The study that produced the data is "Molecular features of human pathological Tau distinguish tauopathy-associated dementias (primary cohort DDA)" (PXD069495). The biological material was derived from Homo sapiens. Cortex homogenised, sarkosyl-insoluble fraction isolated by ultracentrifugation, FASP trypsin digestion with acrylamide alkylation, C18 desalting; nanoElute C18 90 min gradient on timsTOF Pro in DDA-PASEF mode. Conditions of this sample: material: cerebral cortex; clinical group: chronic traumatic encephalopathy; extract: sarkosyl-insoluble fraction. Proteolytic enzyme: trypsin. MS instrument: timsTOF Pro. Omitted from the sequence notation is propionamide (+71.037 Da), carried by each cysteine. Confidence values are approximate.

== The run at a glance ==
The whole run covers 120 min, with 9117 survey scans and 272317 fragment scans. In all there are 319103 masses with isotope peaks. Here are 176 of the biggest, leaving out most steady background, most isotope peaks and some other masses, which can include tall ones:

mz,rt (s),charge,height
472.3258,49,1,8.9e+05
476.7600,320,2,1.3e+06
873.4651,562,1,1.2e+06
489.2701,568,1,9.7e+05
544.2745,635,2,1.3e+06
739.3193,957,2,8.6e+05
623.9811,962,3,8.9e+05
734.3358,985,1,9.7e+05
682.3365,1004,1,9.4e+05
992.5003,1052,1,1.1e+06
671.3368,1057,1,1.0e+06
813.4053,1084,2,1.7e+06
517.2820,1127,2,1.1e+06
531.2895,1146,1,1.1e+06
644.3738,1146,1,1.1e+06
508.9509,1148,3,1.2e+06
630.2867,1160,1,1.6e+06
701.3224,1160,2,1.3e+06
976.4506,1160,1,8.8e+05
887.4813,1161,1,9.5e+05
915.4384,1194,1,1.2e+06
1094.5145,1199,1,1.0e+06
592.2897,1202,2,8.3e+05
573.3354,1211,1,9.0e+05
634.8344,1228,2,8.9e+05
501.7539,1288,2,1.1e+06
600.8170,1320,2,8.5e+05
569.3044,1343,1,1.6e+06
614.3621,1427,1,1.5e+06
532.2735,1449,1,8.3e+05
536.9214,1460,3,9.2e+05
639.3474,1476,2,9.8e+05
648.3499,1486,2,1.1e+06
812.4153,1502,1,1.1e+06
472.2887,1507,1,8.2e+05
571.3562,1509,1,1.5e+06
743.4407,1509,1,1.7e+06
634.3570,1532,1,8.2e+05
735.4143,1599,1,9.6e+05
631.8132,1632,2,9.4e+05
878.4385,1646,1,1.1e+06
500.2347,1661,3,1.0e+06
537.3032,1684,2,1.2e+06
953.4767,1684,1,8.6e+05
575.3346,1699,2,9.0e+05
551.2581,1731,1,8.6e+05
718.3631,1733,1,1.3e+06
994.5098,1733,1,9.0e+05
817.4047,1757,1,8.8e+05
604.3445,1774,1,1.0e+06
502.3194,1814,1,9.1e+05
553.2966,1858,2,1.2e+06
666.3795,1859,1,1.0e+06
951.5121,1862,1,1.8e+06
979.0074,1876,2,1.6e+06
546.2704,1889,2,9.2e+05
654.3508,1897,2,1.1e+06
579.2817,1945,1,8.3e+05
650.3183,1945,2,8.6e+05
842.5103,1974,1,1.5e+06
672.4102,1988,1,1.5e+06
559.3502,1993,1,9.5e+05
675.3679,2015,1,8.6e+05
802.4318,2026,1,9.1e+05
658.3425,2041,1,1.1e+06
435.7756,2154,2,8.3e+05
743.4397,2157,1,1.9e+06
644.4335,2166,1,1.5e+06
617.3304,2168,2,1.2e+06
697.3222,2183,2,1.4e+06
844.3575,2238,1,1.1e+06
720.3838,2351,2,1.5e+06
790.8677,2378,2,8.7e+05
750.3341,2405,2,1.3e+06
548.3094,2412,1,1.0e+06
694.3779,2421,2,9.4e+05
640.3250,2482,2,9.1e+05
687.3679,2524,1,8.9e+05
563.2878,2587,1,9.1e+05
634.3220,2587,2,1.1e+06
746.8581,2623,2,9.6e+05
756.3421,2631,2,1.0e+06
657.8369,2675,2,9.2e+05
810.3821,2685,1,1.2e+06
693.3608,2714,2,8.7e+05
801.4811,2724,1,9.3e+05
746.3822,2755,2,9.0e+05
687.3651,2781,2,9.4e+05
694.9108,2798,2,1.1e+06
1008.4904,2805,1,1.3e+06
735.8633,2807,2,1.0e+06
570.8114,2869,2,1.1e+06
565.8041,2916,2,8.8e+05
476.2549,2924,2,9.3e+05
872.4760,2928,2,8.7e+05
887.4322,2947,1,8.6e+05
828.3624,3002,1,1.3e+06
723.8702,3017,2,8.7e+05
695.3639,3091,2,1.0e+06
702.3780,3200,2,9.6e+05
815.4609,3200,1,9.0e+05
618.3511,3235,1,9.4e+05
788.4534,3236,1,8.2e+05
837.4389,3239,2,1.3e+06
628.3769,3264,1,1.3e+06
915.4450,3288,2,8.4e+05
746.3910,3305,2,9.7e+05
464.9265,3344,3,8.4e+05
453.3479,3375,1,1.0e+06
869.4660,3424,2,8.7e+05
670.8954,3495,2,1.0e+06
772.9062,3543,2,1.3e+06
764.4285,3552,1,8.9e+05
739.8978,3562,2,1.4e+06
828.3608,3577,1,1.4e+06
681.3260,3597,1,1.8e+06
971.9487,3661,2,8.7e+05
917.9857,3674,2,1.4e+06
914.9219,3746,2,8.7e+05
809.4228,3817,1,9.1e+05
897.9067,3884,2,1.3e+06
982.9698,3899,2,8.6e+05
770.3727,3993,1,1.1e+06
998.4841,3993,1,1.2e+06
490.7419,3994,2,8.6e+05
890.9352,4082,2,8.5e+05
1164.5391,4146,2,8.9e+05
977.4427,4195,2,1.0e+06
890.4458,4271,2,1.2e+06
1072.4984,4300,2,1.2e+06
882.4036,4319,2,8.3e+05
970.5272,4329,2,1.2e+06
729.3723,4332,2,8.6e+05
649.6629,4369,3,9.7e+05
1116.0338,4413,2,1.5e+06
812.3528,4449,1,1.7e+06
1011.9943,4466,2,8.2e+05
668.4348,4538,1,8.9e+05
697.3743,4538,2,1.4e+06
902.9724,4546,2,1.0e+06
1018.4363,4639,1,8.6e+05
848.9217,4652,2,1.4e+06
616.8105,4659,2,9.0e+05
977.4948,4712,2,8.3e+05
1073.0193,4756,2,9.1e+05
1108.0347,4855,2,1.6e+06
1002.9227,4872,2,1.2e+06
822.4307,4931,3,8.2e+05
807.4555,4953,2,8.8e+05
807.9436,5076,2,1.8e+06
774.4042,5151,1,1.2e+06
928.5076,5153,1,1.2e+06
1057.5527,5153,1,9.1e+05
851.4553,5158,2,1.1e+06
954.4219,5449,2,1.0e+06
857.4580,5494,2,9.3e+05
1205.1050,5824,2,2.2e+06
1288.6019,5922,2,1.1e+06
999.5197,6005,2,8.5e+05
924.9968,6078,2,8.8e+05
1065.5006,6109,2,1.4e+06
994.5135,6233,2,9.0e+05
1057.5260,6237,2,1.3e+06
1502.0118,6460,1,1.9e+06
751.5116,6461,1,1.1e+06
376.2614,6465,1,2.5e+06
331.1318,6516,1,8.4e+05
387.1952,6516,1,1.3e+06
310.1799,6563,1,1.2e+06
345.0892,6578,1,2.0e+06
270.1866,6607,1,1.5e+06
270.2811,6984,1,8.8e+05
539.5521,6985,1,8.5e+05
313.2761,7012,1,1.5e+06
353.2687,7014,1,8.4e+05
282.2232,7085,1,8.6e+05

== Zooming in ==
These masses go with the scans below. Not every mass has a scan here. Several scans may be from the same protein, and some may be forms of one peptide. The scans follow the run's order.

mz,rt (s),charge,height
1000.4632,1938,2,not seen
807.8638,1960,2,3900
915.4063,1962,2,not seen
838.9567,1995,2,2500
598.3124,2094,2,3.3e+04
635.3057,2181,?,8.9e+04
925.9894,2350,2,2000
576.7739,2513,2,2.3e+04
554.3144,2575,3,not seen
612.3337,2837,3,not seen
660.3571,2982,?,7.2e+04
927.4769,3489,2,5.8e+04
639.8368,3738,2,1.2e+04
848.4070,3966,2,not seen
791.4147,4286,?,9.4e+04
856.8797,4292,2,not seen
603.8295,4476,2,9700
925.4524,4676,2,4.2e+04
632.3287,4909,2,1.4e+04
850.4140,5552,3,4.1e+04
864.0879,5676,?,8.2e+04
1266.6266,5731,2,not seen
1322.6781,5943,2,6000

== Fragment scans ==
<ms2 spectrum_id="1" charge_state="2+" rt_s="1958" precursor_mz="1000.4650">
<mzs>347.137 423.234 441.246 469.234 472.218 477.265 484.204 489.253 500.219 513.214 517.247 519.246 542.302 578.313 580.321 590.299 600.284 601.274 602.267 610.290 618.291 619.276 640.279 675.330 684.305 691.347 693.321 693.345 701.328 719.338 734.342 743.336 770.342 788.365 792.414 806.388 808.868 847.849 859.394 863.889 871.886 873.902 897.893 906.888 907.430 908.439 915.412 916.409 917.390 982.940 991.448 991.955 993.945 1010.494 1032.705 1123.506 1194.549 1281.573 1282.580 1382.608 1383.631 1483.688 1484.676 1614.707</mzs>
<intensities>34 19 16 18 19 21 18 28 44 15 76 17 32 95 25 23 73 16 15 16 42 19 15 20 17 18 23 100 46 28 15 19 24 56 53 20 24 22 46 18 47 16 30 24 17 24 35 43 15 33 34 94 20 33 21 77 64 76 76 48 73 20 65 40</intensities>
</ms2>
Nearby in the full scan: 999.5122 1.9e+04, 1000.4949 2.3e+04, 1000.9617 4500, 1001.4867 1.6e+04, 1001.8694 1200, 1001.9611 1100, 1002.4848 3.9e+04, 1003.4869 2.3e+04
Peptide candidates:
1) GLSQMTTSADTDVDTSKDK | near certain
Protein: Beta-adducin (ADD2, P35612)
What each peak is: 693.345 y6, 578.313 y5, 991.955 p-NH3(2+), 1123.506 y10, 1282.580 y12+i, 1281.573 y12, 517.247 b5, 600.284 b6-H2O, 1194.549 y11, 788.365 b8-H2O, 792.414 y7, 1382.608 y13, 871.886 y16(2+), 701.328 b7-H2O, 859.394 b9-H2O, 500.219 b5-NH3, 618.291 b6, 1614.707 y15, 915.412 y17(2+), 347.137 int(SQM), 991.448 p-H2O(2+), 719.338 b7, 906.888 y17-NH3(2+), 590.299 a6, 477.265 y4, 675.330 y6-H2O, 1483.688 y14, 691.347 a7, 907.430 y8, 601.274 b6-NH3

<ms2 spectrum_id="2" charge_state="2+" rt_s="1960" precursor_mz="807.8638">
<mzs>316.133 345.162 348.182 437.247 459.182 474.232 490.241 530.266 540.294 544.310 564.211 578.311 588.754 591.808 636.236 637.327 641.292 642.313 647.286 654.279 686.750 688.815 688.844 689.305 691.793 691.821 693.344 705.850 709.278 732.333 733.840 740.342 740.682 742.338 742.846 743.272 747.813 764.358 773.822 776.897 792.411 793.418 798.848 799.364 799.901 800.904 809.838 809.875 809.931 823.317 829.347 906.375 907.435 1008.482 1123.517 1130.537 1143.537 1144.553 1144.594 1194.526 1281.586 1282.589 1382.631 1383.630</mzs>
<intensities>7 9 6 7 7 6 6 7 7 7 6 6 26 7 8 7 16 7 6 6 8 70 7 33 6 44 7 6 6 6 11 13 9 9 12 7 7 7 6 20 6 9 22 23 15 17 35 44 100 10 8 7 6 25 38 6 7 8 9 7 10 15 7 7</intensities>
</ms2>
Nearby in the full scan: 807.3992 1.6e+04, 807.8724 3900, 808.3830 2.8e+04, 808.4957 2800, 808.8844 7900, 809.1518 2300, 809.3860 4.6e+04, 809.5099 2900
Relative to scan 1, this peptide measures about 385.20 Da lighter. Recurring here: scan 1's y5, y6, y7, y8, y10, y11, y12 and y13.
Peptide candidates:
1) MTTSADTDVDTSKDK | near certain
Protein: Beta-adducin (ADD2, P35612)
What each peak is: 691.821 y13(2+), 1123.517 y10, 1008.482 y9, 799.364 p-NH3(2+), 798.848 p-H2O(2+), 641.292 y12(2+), 1282.589 y12+i, 742.846 y14(2+)+i, 733.840 y14-NH3(2+), 823.317 b8, 1281.586 y12, 742.338 y14(2+), 693.344 y6, 1383.630 y13+i, 1194.526 y11, 316.133 b3-H2O, 1382.631 y13, 792.411 y7, 578.311 y5, 907.435 y8

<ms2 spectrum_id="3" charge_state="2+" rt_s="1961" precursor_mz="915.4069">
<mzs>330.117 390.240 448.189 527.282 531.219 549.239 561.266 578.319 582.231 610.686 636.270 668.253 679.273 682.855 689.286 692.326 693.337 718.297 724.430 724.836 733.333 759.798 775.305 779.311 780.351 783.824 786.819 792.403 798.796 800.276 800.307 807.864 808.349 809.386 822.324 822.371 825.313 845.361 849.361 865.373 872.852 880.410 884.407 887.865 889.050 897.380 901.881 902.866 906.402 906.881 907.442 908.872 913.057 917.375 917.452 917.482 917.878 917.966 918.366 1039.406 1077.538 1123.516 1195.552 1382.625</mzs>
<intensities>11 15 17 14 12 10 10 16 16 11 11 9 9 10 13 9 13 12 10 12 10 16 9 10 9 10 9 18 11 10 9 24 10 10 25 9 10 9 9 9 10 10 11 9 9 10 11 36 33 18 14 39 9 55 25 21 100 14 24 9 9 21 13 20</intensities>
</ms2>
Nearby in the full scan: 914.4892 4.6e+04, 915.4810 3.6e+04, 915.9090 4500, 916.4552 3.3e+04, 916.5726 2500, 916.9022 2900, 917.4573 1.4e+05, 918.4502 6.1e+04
Compared with scan 1, this peptide measures about 170.12 Da lighter. Recurring here: scan 1's y5, y6, y7, y8, y10 and y13.
Peptide candidates:
1) SQMTTSADTDVDTSKDK | near certain
Protein: Beta-adducin (ADD2, P35612)
What each peak is: 906.402 p-H2O(2+), 822.324 b8, 807.864 y15(2+), 1123.516 y10, 1382.625 y13, 906.881 p-NH3(2+), 792.403 y7, 448.189 b4, 578.319 y5, 390.240 y3, 907.442 y8, 689.286 b7-H2O, 693.337 y6, 531.219 b5-H2O, 330.117 b3-NH3, 636.270 b6, 549.239 b5, 733.333 y14-H2O(2+)

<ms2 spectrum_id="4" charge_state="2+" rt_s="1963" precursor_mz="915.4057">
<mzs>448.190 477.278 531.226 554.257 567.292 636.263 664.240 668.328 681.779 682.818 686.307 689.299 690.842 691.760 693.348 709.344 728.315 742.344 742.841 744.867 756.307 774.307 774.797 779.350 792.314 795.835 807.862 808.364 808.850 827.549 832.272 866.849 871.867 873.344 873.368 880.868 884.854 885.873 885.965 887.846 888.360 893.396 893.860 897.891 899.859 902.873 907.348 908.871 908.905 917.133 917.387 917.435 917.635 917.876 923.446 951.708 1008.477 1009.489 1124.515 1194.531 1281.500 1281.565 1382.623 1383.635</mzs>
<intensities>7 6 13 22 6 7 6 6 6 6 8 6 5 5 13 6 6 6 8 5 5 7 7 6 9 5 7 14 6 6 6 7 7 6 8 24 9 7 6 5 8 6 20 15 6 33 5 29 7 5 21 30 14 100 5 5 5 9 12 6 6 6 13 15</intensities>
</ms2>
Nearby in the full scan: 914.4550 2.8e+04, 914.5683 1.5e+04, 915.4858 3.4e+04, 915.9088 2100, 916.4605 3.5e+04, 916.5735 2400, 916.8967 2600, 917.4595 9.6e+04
Same precursor as scan 3 and at about the same time. The peaks in common include scan 3's b4, b6, y6, y13 and y15(2+).
Peptide candidates:
1) SQMTTSADTDVDTSKDK | very likely
Protein: Beta-adducin (ADD2, P35612)
What each peak is: 1383.635 y13+i, 808.364 y15(2+)+i, 531.226 b5-H2O, 693.348 y6, 1382.623 y13, 742.841 y14(2+)+i, 807.862 y15(2+), 448.190 b4, 636.263 b6, 742.344 y14(2+), 689.299 b7-H2O, 682.818 y13-H2O(2+), 1194.531 y11, 1281.565 y12, 1008.477 y9

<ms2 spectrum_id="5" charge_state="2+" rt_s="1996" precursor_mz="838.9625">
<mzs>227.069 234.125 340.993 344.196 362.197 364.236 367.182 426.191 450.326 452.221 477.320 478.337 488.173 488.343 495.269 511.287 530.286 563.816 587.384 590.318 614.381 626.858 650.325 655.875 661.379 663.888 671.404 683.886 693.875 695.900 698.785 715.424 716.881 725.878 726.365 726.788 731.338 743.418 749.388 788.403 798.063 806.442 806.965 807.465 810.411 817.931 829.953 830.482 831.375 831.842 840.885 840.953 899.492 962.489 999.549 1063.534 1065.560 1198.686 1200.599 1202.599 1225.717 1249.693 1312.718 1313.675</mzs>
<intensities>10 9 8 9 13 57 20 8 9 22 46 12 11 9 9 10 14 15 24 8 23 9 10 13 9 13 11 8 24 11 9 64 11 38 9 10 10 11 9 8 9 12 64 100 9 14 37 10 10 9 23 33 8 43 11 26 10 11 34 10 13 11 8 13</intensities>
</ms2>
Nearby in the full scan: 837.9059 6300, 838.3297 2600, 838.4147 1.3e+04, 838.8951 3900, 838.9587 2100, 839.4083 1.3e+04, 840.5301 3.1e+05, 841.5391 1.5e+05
Peptide candidates:
1) IIHLHTPATAAVSAM[Oxidation]K | near certain
Protein: Beta-adducin (ADD2, P35612)
What each peak is: 807.465 p-CH4SO(2+)+i, 715.424 b6, 806.965 p-CH4SO(2+), 364.236 b3, 477.320 b4, 962.489 y10, 725.878 y14(2+), 829.953 p-H2O(2+), 1200.599 y12, 1063.534 y11, 693.875 y14-CH4SO(2+), 614.381 b5, 452.221 y4, 563.816 b11(2+), 1225.717 b12, 1313.675 y13, 716.881 y14-H2O(2+), 1249.693 y13-CH4SO, 999.549 y11-CH4SO, 511.287 int(PATAAV), 1312.718 b13

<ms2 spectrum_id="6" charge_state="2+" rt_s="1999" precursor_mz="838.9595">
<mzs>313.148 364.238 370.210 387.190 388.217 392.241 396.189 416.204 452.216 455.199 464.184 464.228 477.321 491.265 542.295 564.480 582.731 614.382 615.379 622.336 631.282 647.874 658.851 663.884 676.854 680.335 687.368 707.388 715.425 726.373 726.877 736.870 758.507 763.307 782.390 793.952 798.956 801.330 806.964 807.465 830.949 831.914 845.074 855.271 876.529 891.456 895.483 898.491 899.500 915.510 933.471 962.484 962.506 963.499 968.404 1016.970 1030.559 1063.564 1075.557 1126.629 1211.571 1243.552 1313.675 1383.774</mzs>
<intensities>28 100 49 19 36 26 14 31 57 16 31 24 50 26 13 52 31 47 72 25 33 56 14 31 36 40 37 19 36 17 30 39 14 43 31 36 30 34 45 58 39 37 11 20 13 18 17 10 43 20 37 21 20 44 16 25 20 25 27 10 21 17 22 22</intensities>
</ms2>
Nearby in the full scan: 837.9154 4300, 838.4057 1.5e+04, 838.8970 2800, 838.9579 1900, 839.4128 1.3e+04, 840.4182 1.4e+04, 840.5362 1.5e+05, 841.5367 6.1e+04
The same precursor as scan 5 and at about the same time. Recurring here: scan 5's b3, b4, b5, b6, y4, y10 and y13.
Peptide candidates:
1) IIHLHTPATAAVSAM[Oxidation]K | likely
Protein: Beta-adducin (ADD2, P35612), if the peptide is right
What each peak is: 364.238 b3, 807.465 p-CH4SO(2+)+i, 452.216 y4, 647.874 b13-H2O(2+), 477.321 b4, 614.382 b5, 806.964 p-CH4SO(2+), 388.217 y4-CH4SO, 715.425 b6, 1063.564 y11, 1313.675 y13, 1383.774 b14, 962.506 y10, 1126.629 b11

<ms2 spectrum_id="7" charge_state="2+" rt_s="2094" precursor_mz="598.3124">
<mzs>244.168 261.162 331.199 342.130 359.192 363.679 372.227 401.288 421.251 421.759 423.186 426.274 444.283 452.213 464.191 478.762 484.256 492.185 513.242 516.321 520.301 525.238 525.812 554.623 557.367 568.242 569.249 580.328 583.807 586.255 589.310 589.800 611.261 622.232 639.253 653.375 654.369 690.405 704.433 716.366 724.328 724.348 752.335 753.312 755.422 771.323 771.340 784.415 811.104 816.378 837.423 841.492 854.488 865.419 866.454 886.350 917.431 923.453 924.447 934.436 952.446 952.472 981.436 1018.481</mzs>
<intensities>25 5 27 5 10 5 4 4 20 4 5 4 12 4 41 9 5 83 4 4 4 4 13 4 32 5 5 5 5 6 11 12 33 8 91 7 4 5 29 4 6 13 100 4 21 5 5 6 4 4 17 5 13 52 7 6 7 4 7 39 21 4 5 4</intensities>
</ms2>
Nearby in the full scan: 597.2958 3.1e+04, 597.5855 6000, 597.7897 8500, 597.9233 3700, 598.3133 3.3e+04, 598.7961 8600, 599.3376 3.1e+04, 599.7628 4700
Peptide candidates:
1) [Glu->pyro-Glu]-EQDHFLISPK | likely
Protein: Beta-adducin (ADD2, P35612), if the peptide is right
What each peak is: 752.335 b6, 639.253 b5, 492.185 b4, 865.419 b7, 464.191 a4, 934.436 b8-H2O, 611.261 a5, 557.367 y5, 704.433 y6, 331.199 y3, 244.168 y2, 952.446 b8, 421.251 y7(2+), 837.423 a7, 444.283 y4, 589.800 p-NH3(2+), 589.310 p-H2O(2+), 478.762 y8(2+), 622.232 b5-NH3, 841.492 y7, 261.162 int(FL), 426.274 y4-H2O

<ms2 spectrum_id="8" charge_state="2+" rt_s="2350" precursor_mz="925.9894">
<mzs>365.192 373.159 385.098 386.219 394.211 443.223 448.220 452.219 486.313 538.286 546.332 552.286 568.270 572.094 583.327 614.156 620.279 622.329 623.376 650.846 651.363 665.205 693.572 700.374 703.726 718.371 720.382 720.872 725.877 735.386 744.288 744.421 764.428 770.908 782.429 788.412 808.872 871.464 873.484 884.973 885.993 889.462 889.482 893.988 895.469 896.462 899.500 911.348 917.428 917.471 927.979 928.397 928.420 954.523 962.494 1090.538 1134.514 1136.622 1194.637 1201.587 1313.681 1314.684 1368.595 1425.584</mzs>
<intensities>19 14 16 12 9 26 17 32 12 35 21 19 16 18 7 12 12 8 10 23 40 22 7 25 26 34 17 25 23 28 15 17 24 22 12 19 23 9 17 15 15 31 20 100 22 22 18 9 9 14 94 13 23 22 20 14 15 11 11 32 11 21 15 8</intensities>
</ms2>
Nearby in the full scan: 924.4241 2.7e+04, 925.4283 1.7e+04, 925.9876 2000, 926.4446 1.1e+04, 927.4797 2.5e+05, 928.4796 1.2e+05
Compared with scan 5, this peptide measures about 174.05 Da heavier. Recurring here: that scan's y4, y10, y13 and y14(2+). Moved by the same mass, divided by the ion's charge: that scan's b3 to 538.286 (b4 here), b4 to 651.363 (b5 here), b6 to 889.462 (b7 here), b11(2+) to 650.846 (b12(2+) here).
Peptide candidates:
1) CIIHLHTPATAAVSAM[Oxidation]K | near certain
Protein: Beta-adducin (ADD2, P35612)
What each peak is: 893.988 p-CH4SO(2+), 651.363 b5, 538.286 b4, 452.219 y4, 889.462 b7, 700.374 b13(2+), 650.846 b12(2+), 725.877 y14(2+), 962.494 y10, 788.412 b6, 365.192 y3, 917.471 p-NH3(2+), 782.429 y15(2+), 1313.681 y13, 871.464 b7-H2O, 622.329 y6

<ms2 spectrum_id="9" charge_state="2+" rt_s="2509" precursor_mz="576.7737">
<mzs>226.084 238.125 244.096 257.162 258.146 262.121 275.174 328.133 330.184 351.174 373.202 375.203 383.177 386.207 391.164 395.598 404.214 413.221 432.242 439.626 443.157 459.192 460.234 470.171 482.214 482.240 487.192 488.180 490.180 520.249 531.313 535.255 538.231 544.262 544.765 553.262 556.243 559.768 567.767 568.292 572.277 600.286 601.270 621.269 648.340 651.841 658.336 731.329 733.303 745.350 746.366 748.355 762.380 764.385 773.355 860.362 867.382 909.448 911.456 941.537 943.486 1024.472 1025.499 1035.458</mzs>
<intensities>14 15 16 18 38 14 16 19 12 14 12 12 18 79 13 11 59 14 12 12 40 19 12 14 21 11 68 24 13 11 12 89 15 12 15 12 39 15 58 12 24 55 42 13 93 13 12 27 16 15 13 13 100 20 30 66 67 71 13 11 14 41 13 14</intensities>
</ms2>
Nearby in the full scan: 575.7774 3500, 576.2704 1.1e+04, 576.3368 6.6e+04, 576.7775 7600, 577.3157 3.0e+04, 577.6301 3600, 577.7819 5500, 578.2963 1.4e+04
Peptide candidates:
1) QDFNLMEQK | near certain
Protein: Beta-adducin (ADD2, P35612)
What each peak is: 762.380 y6, 648.340 y5, 535.255 y4, 386.207 y3-H2O, 909.448 y7, 487.192 b4-H2O, 860.362 b7-H2O, 404.214 y3, 567.767 p-H2O(2+), 600.286 b5-H2O, 601.270 b5-NH3, 1024.472 y8, 258.146 y2-NH3, 731.329 b6-H2O, 488.180 b4-NH3, 257.162 y2-H2O, 275.174 y2, 244.096 b2, 745.350 y6-NH3, 262.121 int(FN), 226.084 b2-H2O, 391.164 b3, 375.203 int(FNL)

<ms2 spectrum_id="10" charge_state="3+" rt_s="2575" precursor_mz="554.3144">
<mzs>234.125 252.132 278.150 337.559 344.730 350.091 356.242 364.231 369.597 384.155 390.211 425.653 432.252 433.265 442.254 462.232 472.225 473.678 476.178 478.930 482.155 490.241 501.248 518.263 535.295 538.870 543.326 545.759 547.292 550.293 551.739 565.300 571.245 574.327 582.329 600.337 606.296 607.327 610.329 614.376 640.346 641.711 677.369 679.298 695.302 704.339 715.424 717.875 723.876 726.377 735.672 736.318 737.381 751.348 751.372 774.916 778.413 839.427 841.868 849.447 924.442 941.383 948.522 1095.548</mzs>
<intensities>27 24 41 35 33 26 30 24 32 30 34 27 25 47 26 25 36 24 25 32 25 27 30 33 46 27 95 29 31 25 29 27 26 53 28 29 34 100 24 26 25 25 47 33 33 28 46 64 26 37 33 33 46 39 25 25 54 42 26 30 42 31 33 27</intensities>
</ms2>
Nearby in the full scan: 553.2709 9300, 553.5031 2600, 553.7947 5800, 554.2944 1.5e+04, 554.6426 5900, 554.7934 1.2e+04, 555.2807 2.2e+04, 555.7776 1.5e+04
Compared with scan 5, this peptide measures about 15.99 Da lighter. Recurring here: scan 5's b3, b5 and b6. Moved by the same mass, divided by the ion's charge: scan 5's y14(2+) to 717.875.
Peptide candidates:
1) IIHLHTPATAAVSAMK | near certain
Protein: Beta-adducin (ADD2, P35612)
What each peak is: 717.875 y14(2+), 778.413 y8, 677.369 y7, 535.295 y5, 715.424 b6, 278.150 y2, 518.263 y5-NH3, 849.447 y9, 614.376 b5, 442.254 b8(2+), 640.346 y13-H2O(2+), 364.231 b3

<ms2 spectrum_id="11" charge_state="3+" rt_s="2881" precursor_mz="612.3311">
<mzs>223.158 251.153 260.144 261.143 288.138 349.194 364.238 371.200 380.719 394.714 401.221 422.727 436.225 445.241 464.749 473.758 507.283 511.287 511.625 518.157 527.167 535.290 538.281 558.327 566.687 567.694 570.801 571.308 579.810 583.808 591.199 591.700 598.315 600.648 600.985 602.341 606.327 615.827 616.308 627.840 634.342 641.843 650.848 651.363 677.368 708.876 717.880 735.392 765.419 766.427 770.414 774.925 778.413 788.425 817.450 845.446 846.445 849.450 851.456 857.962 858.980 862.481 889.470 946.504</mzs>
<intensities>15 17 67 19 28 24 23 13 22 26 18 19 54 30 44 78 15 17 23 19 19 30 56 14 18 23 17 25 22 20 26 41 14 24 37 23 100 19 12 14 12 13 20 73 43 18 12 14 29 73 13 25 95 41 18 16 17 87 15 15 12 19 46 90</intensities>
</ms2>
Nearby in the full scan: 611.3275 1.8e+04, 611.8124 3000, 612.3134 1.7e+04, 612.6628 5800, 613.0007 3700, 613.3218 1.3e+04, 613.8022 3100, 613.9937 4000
Against scan 8, this peptide measures about 15.99 Da lighter. Recurring here: that scan's b4, b5, b6, b7 and b12(2+). Moved by the same mass, divided by the ion's charge: scan 8's y3 to 349.194, y4 to 436.225, y6 to 606.327, y10 to 946.504, y14(2+) to 717.880.
Peptide candidates:
1) CIIHLHTPATAAVSAMK | near certain
Protein: Beta-adducin (ADD2, P35612)
What each peak is: 606.327 y6, 778.413 y8, 946.504 y10, 849.450 y9, 473.758 y10(2+), 651.363 b5, 260.144 a2, 538.281 b4, 436.225 y4, 889.470 b7, 464.749 y10-H2O(2+), 677.368 y7, 788.425 b6, 445.241 b7(2+), 535.290 y5, 765.419 y15-H2O(2+), 288.138 b2, 394.714 b6(2+), 349.194 y3, 579.810 b10(2+), 583.808 y12-H2O(2+), 650.848 b12(2+), 708.876 y14-H2O(2+), 401.221 b3, 570.801 b10-H2O(2+), 511.287 int(PATAAV), 770.414 b6-H2O, 641.843 b12-H2O(2+), 717.880 y14(2+)

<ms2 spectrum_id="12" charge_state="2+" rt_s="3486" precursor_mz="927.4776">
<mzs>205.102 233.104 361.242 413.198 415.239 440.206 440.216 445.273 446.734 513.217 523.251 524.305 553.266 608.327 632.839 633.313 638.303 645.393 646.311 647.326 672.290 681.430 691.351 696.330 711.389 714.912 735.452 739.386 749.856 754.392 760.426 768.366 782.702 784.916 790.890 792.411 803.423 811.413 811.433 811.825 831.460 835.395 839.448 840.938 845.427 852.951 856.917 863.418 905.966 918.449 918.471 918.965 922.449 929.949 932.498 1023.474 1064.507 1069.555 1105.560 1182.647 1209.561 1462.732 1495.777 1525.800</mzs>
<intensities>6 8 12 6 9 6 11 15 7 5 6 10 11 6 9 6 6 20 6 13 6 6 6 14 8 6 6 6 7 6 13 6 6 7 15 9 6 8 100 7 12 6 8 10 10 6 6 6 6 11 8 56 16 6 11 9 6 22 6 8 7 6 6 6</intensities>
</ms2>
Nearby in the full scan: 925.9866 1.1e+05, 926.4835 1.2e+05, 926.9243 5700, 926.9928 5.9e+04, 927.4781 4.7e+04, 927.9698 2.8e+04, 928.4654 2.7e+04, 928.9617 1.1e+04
Peptide candidates:
1) MTPINDLHTADSLNLAK | near certain
Protein: Beta-adducin (ADD2, P35612)
What each peak is: 811.433 y15(2+), 918.965 p-NH3(2+), 1069.555 y10, 645.393 y6, 922.449 b8, 445.273 y4, 696.330 b13-H2O(2+), 760.426 y7, 831.460 y8, 440.216 int(PIND), 932.498 y9, 845.427 b16-H2O(2+), 1023.474 b9, 1182.647 y11, 918.471 p-H2O(2+), 1209.561 b11, 205.102 a2, 672.290 b6, 754.392 y14-NH3(2+), 852.951 y16-H2O(2+), 768.366 b7-NH3

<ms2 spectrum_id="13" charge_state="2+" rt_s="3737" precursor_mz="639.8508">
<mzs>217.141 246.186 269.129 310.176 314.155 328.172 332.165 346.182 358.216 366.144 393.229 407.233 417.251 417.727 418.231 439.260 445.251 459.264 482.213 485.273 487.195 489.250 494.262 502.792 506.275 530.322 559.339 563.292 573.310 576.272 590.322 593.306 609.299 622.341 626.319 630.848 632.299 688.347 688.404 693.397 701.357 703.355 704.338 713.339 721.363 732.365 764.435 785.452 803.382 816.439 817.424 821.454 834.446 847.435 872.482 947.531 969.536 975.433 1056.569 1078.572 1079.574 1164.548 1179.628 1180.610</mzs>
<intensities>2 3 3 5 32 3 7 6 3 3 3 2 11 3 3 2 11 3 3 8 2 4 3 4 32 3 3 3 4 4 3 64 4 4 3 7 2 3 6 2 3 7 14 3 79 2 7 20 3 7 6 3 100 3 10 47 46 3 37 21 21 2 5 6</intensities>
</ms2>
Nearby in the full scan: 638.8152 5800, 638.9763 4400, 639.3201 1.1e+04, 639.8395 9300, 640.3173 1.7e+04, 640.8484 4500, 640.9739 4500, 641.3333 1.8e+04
Peptide candidates:
1) VTMILQSPSFR | near certain
Protein: Beta-adducin (ADD2, P35612)
What each peak is: 834.446 y7, 721.363 y6, 593.306 y5, 947.531 y8, 314.155 b3-H2O, 506.275 y4, 1079.574 y9+i, 1078.572 y9, 704.338 y6-NH3, 445.251 b4, 630.848 p-H2O(2+), 332.165 b3, 703.355 y6-H2O, 816.439 y7-H2O, 346.182 int(TMI), 817.424 y7-NH3, 1179.628 y10, 489.250 y4-NH3, 576.272 y5-NH3, 358.216 int(MIL), 328.172 int(TMI-H2O), 417.727 y7(2+), 418.231 y7(2+)+i, 590.322 y10(2+), 459.264 int(TMIL)

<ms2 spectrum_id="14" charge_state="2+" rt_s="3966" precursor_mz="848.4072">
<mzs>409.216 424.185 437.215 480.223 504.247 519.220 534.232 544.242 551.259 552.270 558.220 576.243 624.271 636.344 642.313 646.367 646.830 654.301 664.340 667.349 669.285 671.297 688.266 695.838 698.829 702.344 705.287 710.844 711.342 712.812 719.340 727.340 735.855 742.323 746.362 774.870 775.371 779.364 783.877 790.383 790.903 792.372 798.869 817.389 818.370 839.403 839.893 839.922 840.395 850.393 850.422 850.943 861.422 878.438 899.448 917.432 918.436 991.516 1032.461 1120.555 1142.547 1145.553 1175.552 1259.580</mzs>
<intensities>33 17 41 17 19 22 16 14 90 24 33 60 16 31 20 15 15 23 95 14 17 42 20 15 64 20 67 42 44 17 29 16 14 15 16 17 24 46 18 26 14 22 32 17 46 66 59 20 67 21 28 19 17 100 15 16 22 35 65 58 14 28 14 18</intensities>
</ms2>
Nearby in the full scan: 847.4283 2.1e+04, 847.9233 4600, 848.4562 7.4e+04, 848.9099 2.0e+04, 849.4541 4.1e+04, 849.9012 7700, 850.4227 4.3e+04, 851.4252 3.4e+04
Peptide candidates: unidentified

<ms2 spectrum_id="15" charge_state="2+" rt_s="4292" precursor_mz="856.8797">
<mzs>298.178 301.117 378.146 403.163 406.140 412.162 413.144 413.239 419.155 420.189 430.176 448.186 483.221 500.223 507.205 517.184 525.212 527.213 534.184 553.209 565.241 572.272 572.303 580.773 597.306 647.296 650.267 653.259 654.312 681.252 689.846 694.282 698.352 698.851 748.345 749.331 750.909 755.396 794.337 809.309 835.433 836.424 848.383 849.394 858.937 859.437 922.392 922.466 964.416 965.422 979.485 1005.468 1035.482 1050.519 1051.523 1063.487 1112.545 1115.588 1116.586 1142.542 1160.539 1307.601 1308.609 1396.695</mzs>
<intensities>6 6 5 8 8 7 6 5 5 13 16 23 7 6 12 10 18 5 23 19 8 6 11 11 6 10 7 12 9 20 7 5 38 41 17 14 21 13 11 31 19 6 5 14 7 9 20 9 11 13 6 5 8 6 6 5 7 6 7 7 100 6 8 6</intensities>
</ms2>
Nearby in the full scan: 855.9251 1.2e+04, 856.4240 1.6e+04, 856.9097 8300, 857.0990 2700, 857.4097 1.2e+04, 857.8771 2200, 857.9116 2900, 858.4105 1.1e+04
Peptide candidates:
1) GSSCFPVDTTGFCLH | near certain
Protein: Beta-adducin (ADD2, P35612)
What each peak is: 1160.539 y10, 553.209 b5, 525.212 a5, 748.345 y6, 849.394 y7, 749.331 b7, 965.422 y8+i, 964.416 y8, 580.773 y10(2+), 647.296 y5, 654.312 y11(2+), 1308.609 y11+i, 406.140 b4, 650.267 b6, 1142.542 y10-H2O, 1307.601 y11, 378.146 a4, 1063.487 y9

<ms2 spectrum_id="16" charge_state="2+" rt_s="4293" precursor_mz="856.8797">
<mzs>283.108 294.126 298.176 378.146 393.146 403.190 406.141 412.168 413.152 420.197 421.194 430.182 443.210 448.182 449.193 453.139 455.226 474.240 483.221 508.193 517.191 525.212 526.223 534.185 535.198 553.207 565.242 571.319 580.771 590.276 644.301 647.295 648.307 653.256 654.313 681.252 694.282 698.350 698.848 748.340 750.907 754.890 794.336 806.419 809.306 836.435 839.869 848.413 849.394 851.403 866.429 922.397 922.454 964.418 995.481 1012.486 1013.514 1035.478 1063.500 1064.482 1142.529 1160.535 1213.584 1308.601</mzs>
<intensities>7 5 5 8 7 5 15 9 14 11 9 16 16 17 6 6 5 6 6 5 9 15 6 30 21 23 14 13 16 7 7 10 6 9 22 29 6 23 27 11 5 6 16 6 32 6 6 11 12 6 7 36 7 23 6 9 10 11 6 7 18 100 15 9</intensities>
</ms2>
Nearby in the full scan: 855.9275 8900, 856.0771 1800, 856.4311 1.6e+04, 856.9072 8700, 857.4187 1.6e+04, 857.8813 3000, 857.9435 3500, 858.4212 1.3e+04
The same precursor as scan 15 and at about the same time. Recurring here: scan 15's y5, y6, y7, y8, y9, y10, y10(2+) and y11(2+).
Peptide candidates:
1) GSSCFPVDTTGFCLH | near certain
Protein: Beta-adducin (ADD2, P35612)
What each peak is: 1160.535 y10, 553.207 b5, 964.418 y8, 654.313 y11(2+), 535.198 b5-H2O, 1142.529 y10-H2O, 443.210 y3, 580.771 y10(2+), 406.141 b4, 525.212 a5, 849.394 y7, 748.340 y6, 647.295 y5, 378.146 a4, 590.276 y4, 1063.500 y9

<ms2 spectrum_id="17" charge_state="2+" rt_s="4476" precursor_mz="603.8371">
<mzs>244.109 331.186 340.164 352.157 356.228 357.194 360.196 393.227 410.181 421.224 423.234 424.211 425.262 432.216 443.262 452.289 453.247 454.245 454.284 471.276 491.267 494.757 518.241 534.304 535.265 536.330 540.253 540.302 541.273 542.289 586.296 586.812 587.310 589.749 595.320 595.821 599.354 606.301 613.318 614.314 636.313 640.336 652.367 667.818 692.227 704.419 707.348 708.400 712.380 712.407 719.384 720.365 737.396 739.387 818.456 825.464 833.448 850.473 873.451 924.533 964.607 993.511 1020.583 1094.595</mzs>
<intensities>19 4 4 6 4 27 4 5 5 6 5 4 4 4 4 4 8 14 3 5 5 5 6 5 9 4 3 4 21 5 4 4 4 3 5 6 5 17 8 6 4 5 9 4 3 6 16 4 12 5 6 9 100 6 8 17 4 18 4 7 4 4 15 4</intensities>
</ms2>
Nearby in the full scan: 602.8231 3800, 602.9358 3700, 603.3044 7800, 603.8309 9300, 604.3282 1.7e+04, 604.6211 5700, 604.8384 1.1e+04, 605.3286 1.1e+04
Peptide candidates:
1) WGLLPVSHNAL | near certain
Protein: Beta-adducin (ADD2, P35612)
What each peak is: 737.396 y7, 357.194 b3, 541.273 y5, 244.109 b2, 850.473 y8, 606.301 int(PVSHNA), 1020.583 y10, 454.245 y4, 720.365 y7-NH3, 535.265 int(PVSHN), 719.384 y7-H2O, 595.821 p-NH3(2+)+i, 595.320 p-NH3(2+), 410.181 int(SHNA), 640.336 y6, 360.196 y7-H2O(2+), 833.448 y8-NH3

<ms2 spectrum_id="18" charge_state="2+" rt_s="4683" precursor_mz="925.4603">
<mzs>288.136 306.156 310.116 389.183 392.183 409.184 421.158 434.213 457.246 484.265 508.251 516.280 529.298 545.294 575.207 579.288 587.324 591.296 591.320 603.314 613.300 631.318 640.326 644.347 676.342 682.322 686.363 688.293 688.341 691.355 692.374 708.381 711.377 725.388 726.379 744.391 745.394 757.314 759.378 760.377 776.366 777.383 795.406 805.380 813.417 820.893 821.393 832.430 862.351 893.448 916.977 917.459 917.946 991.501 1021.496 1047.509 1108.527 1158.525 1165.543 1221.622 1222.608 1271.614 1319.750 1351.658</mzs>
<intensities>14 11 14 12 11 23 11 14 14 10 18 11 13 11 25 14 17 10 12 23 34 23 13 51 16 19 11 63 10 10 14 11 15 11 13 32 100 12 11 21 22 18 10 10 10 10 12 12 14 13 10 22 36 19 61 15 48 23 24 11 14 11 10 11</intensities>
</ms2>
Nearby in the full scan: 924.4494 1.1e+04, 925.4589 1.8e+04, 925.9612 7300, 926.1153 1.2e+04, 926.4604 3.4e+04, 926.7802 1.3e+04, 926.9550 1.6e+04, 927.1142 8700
Peptide candidates:
1) N[Deamidated]HGVVALGDTVEEAFYK | likely
Protein: Beta-adducin (ADD2, P35612), if the peptide is right
What each peak is: 409.184 b4, 1158.525 y10, 508.251 b5, 1047.509 b11-NH3, 692.374 b7, 310.116 b3, 579.288 b6, 457.246 y3, 1271.614 y11

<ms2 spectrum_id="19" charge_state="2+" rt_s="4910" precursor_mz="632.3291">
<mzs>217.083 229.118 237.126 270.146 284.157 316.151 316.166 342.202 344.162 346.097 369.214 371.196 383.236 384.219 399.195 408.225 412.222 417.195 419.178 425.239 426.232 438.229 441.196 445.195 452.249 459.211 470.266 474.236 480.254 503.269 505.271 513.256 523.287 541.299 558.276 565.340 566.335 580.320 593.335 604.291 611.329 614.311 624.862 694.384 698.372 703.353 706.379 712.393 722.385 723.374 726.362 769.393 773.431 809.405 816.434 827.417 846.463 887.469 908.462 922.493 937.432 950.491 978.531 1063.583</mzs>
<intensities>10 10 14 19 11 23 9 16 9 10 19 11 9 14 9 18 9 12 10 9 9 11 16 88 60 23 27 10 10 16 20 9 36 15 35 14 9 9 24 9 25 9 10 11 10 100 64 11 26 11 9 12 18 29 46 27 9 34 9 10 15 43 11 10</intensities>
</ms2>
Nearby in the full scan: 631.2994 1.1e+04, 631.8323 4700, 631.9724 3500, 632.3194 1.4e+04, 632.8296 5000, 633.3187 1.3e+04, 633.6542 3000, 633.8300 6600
Peptide candidates:
1) SEVEIPATVTAF | near certain
Protein: Beta-adducin (ADD2, P35612)
What each peak is: 445.195 b4, 706.379 y7, 558.276 b5, 809.405 b8-H2O, 827.417 b8, 470.266 int(PATVT), 316.151 b3, 270.146 int(PAT), 369.214 int(PATV), 342.202 int(VEI), 541.299 int(PATVTA), 237.126 y2, 217.083 b2

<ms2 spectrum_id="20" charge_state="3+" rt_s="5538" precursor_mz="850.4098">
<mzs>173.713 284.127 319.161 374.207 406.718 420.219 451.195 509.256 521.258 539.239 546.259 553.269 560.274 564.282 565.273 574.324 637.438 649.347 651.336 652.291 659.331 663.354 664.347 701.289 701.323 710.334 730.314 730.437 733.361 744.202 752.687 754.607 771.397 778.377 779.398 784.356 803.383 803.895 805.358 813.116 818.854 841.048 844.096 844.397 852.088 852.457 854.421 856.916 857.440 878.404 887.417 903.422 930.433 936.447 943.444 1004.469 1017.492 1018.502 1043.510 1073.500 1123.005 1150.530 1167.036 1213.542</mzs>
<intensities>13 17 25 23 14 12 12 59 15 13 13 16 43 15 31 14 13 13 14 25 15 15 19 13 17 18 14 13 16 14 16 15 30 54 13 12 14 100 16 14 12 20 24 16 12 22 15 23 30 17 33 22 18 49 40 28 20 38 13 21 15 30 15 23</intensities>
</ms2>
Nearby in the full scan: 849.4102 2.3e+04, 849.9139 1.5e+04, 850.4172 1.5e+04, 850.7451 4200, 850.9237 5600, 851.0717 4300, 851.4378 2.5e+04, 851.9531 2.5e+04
Peptide candidates:
1) IENPN[Deamidated]QFVPLYTDPQEVLEM[Oxidation]R | long shot
2) IEN[Deamidated]PNQFVPLYTDPQEVLEM[Oxidation]R | long shot
3) IENPNQ[Deamidated]FVPLYTDPQEVLEM[Oxidation]R | long shot
The fragments leave the site open.
Protein: Beta-adducin (ADD2, P35612), if the peptide is right
What each peak is for the leading candidate: 803.895 y13(2+), 509.256 y8(2+), 943.444 b8, 374.207 int(PLY), 903.422 y7-NH3, 1017.492 y8, 844.397 b7, 564.282 y4, 663.354 y5, 451.195 y3

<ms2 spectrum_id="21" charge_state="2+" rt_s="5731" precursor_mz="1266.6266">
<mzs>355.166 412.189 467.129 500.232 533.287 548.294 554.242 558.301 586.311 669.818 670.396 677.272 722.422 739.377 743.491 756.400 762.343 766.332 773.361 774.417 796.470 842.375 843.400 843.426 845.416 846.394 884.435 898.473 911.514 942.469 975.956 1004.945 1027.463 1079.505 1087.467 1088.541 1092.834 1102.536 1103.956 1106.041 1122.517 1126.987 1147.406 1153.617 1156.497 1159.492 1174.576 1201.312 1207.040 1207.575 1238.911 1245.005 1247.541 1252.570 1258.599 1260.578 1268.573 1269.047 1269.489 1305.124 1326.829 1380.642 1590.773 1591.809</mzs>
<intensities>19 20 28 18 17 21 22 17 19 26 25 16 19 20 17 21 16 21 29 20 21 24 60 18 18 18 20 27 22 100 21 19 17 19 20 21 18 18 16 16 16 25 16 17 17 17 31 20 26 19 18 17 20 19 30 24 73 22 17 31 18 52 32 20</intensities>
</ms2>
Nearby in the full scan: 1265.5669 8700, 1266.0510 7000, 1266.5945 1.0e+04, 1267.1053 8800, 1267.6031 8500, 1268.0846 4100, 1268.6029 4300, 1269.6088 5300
Peptide candidates:
1) IENPNQFVPLYTDPQEVLEMR | very likely
Protein: Beta-adducin (ADD2, P35612)
What each peak is: 942.469 b8, 843.400 b7, 1380.642 y11, 1590.773 y13, 1088.541 y18(2+), 548.294 y4, 845.416 y14(2+)

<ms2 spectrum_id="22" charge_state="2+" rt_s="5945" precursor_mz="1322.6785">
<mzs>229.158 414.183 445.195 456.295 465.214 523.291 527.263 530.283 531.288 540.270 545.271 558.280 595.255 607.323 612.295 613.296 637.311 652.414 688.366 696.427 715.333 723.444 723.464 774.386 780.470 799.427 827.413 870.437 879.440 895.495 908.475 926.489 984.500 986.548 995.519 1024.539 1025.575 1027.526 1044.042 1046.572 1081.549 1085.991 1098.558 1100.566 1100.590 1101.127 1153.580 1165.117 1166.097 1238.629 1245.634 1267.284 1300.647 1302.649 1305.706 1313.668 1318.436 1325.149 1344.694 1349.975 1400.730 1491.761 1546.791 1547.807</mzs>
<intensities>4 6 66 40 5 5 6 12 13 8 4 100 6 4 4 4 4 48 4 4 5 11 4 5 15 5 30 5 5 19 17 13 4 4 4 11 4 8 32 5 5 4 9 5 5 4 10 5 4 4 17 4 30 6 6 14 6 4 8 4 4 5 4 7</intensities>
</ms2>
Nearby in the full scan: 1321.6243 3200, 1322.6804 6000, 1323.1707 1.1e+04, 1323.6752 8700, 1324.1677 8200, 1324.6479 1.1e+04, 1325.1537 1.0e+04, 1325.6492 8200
Compared with scan 19, this peptide measures about 1380.70 Da heavier. The peaks in common include that scan's b4, b5 and b8.
Peptide candidates:
1) SEVEIPATVTAFVFEEDGAPVPALR | near certain
Protein: Beta-adducin (ADD2, P35612)
What each peak is: 558.280 b5, 445.195 b4, 652.414 y6, 456.295 y4, 1044.042 y20(2+), 1300.647 y12, 827.413 b8, 895.495 y9, 908.475 b9-H2O, 1245.634 b12, 780.470 y8, 1313.668 p-H2O(2+), 926.489 b9, 530.283 a5, 723.444 y7, 1024.539 y10, 1153.580 y11, 1098.558 b11, 1027.526 b10, 540.270 b5-H2O, 1344.694 b13, 1547.807 y14+i, 1100.590 y21(2+), 1165.117 y22(2+), 1491.761 b14, 1546.791 y14, 637.311 b6-H2O, 995.519 y19(2+)

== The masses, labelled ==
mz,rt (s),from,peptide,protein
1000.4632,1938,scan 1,GLSQMTTSADTDVDTSKDK,ADD2
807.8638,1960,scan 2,MTTSADTDVDTSKDK,ADD2
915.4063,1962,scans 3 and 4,SQMTTSADTDVDTSKDK,ADD2
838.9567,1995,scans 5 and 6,IIHLHTPATAAVSAM[Oxidation]K,ADD2
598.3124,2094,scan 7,[Glu->pyro-Glu]-EQDHFLISPK (uncertain),"ADD2, if the peptide is right"
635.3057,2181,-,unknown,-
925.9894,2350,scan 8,CIIHLHTPATAAVSAM[Oxidation]K,ADD2
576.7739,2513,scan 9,QDFNLMEQK,ADD2
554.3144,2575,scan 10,IIHLHTPATAAVSAMK,ADD2
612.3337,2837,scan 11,CIIHLHTPATAAVSAMK,ADD2
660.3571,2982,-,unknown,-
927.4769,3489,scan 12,MTPINDLHTADSLNLAK,ADD2
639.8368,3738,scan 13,VTMILQSPSFR,ADD2
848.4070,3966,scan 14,unknown,-
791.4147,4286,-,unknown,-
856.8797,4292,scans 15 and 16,GSSCFPVDTTGFCLH,ADD2
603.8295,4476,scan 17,WGLLPVSHNAL,ADD2
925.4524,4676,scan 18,N[Deamidated]HGVVALGDTVEEAFYK (uncertain),"ADD2, if the peptide is right"
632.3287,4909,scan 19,SEVEIPATVTAF,ADD2
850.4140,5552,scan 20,IENPN[Deamidated]QFVPLYTDPQEVLEM[Oxidation]R (only a guess),"ADD2, if the peptide is right"
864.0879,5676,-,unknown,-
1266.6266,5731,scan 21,IENPNQFVPLYTDPQEVLEMR,ADD2
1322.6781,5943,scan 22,SEVEIPATVTAFVFEEDGAPVPALR,ADD2

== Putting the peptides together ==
- Scans 1, 2, 3, 4, 5, 8, 9, 10, 11, 12, 13, 15, 16, 17, 19, 21 and 22: 13 peptides of Beta-adducin (ADD2, P35612). These scans cover residues 43-51, 54-64, 112-128, 198-212, 224-251, 396-420, 479-499 and 665-683 of its 726 residues. Scans 6, 7, 18 and 20 may belong here too.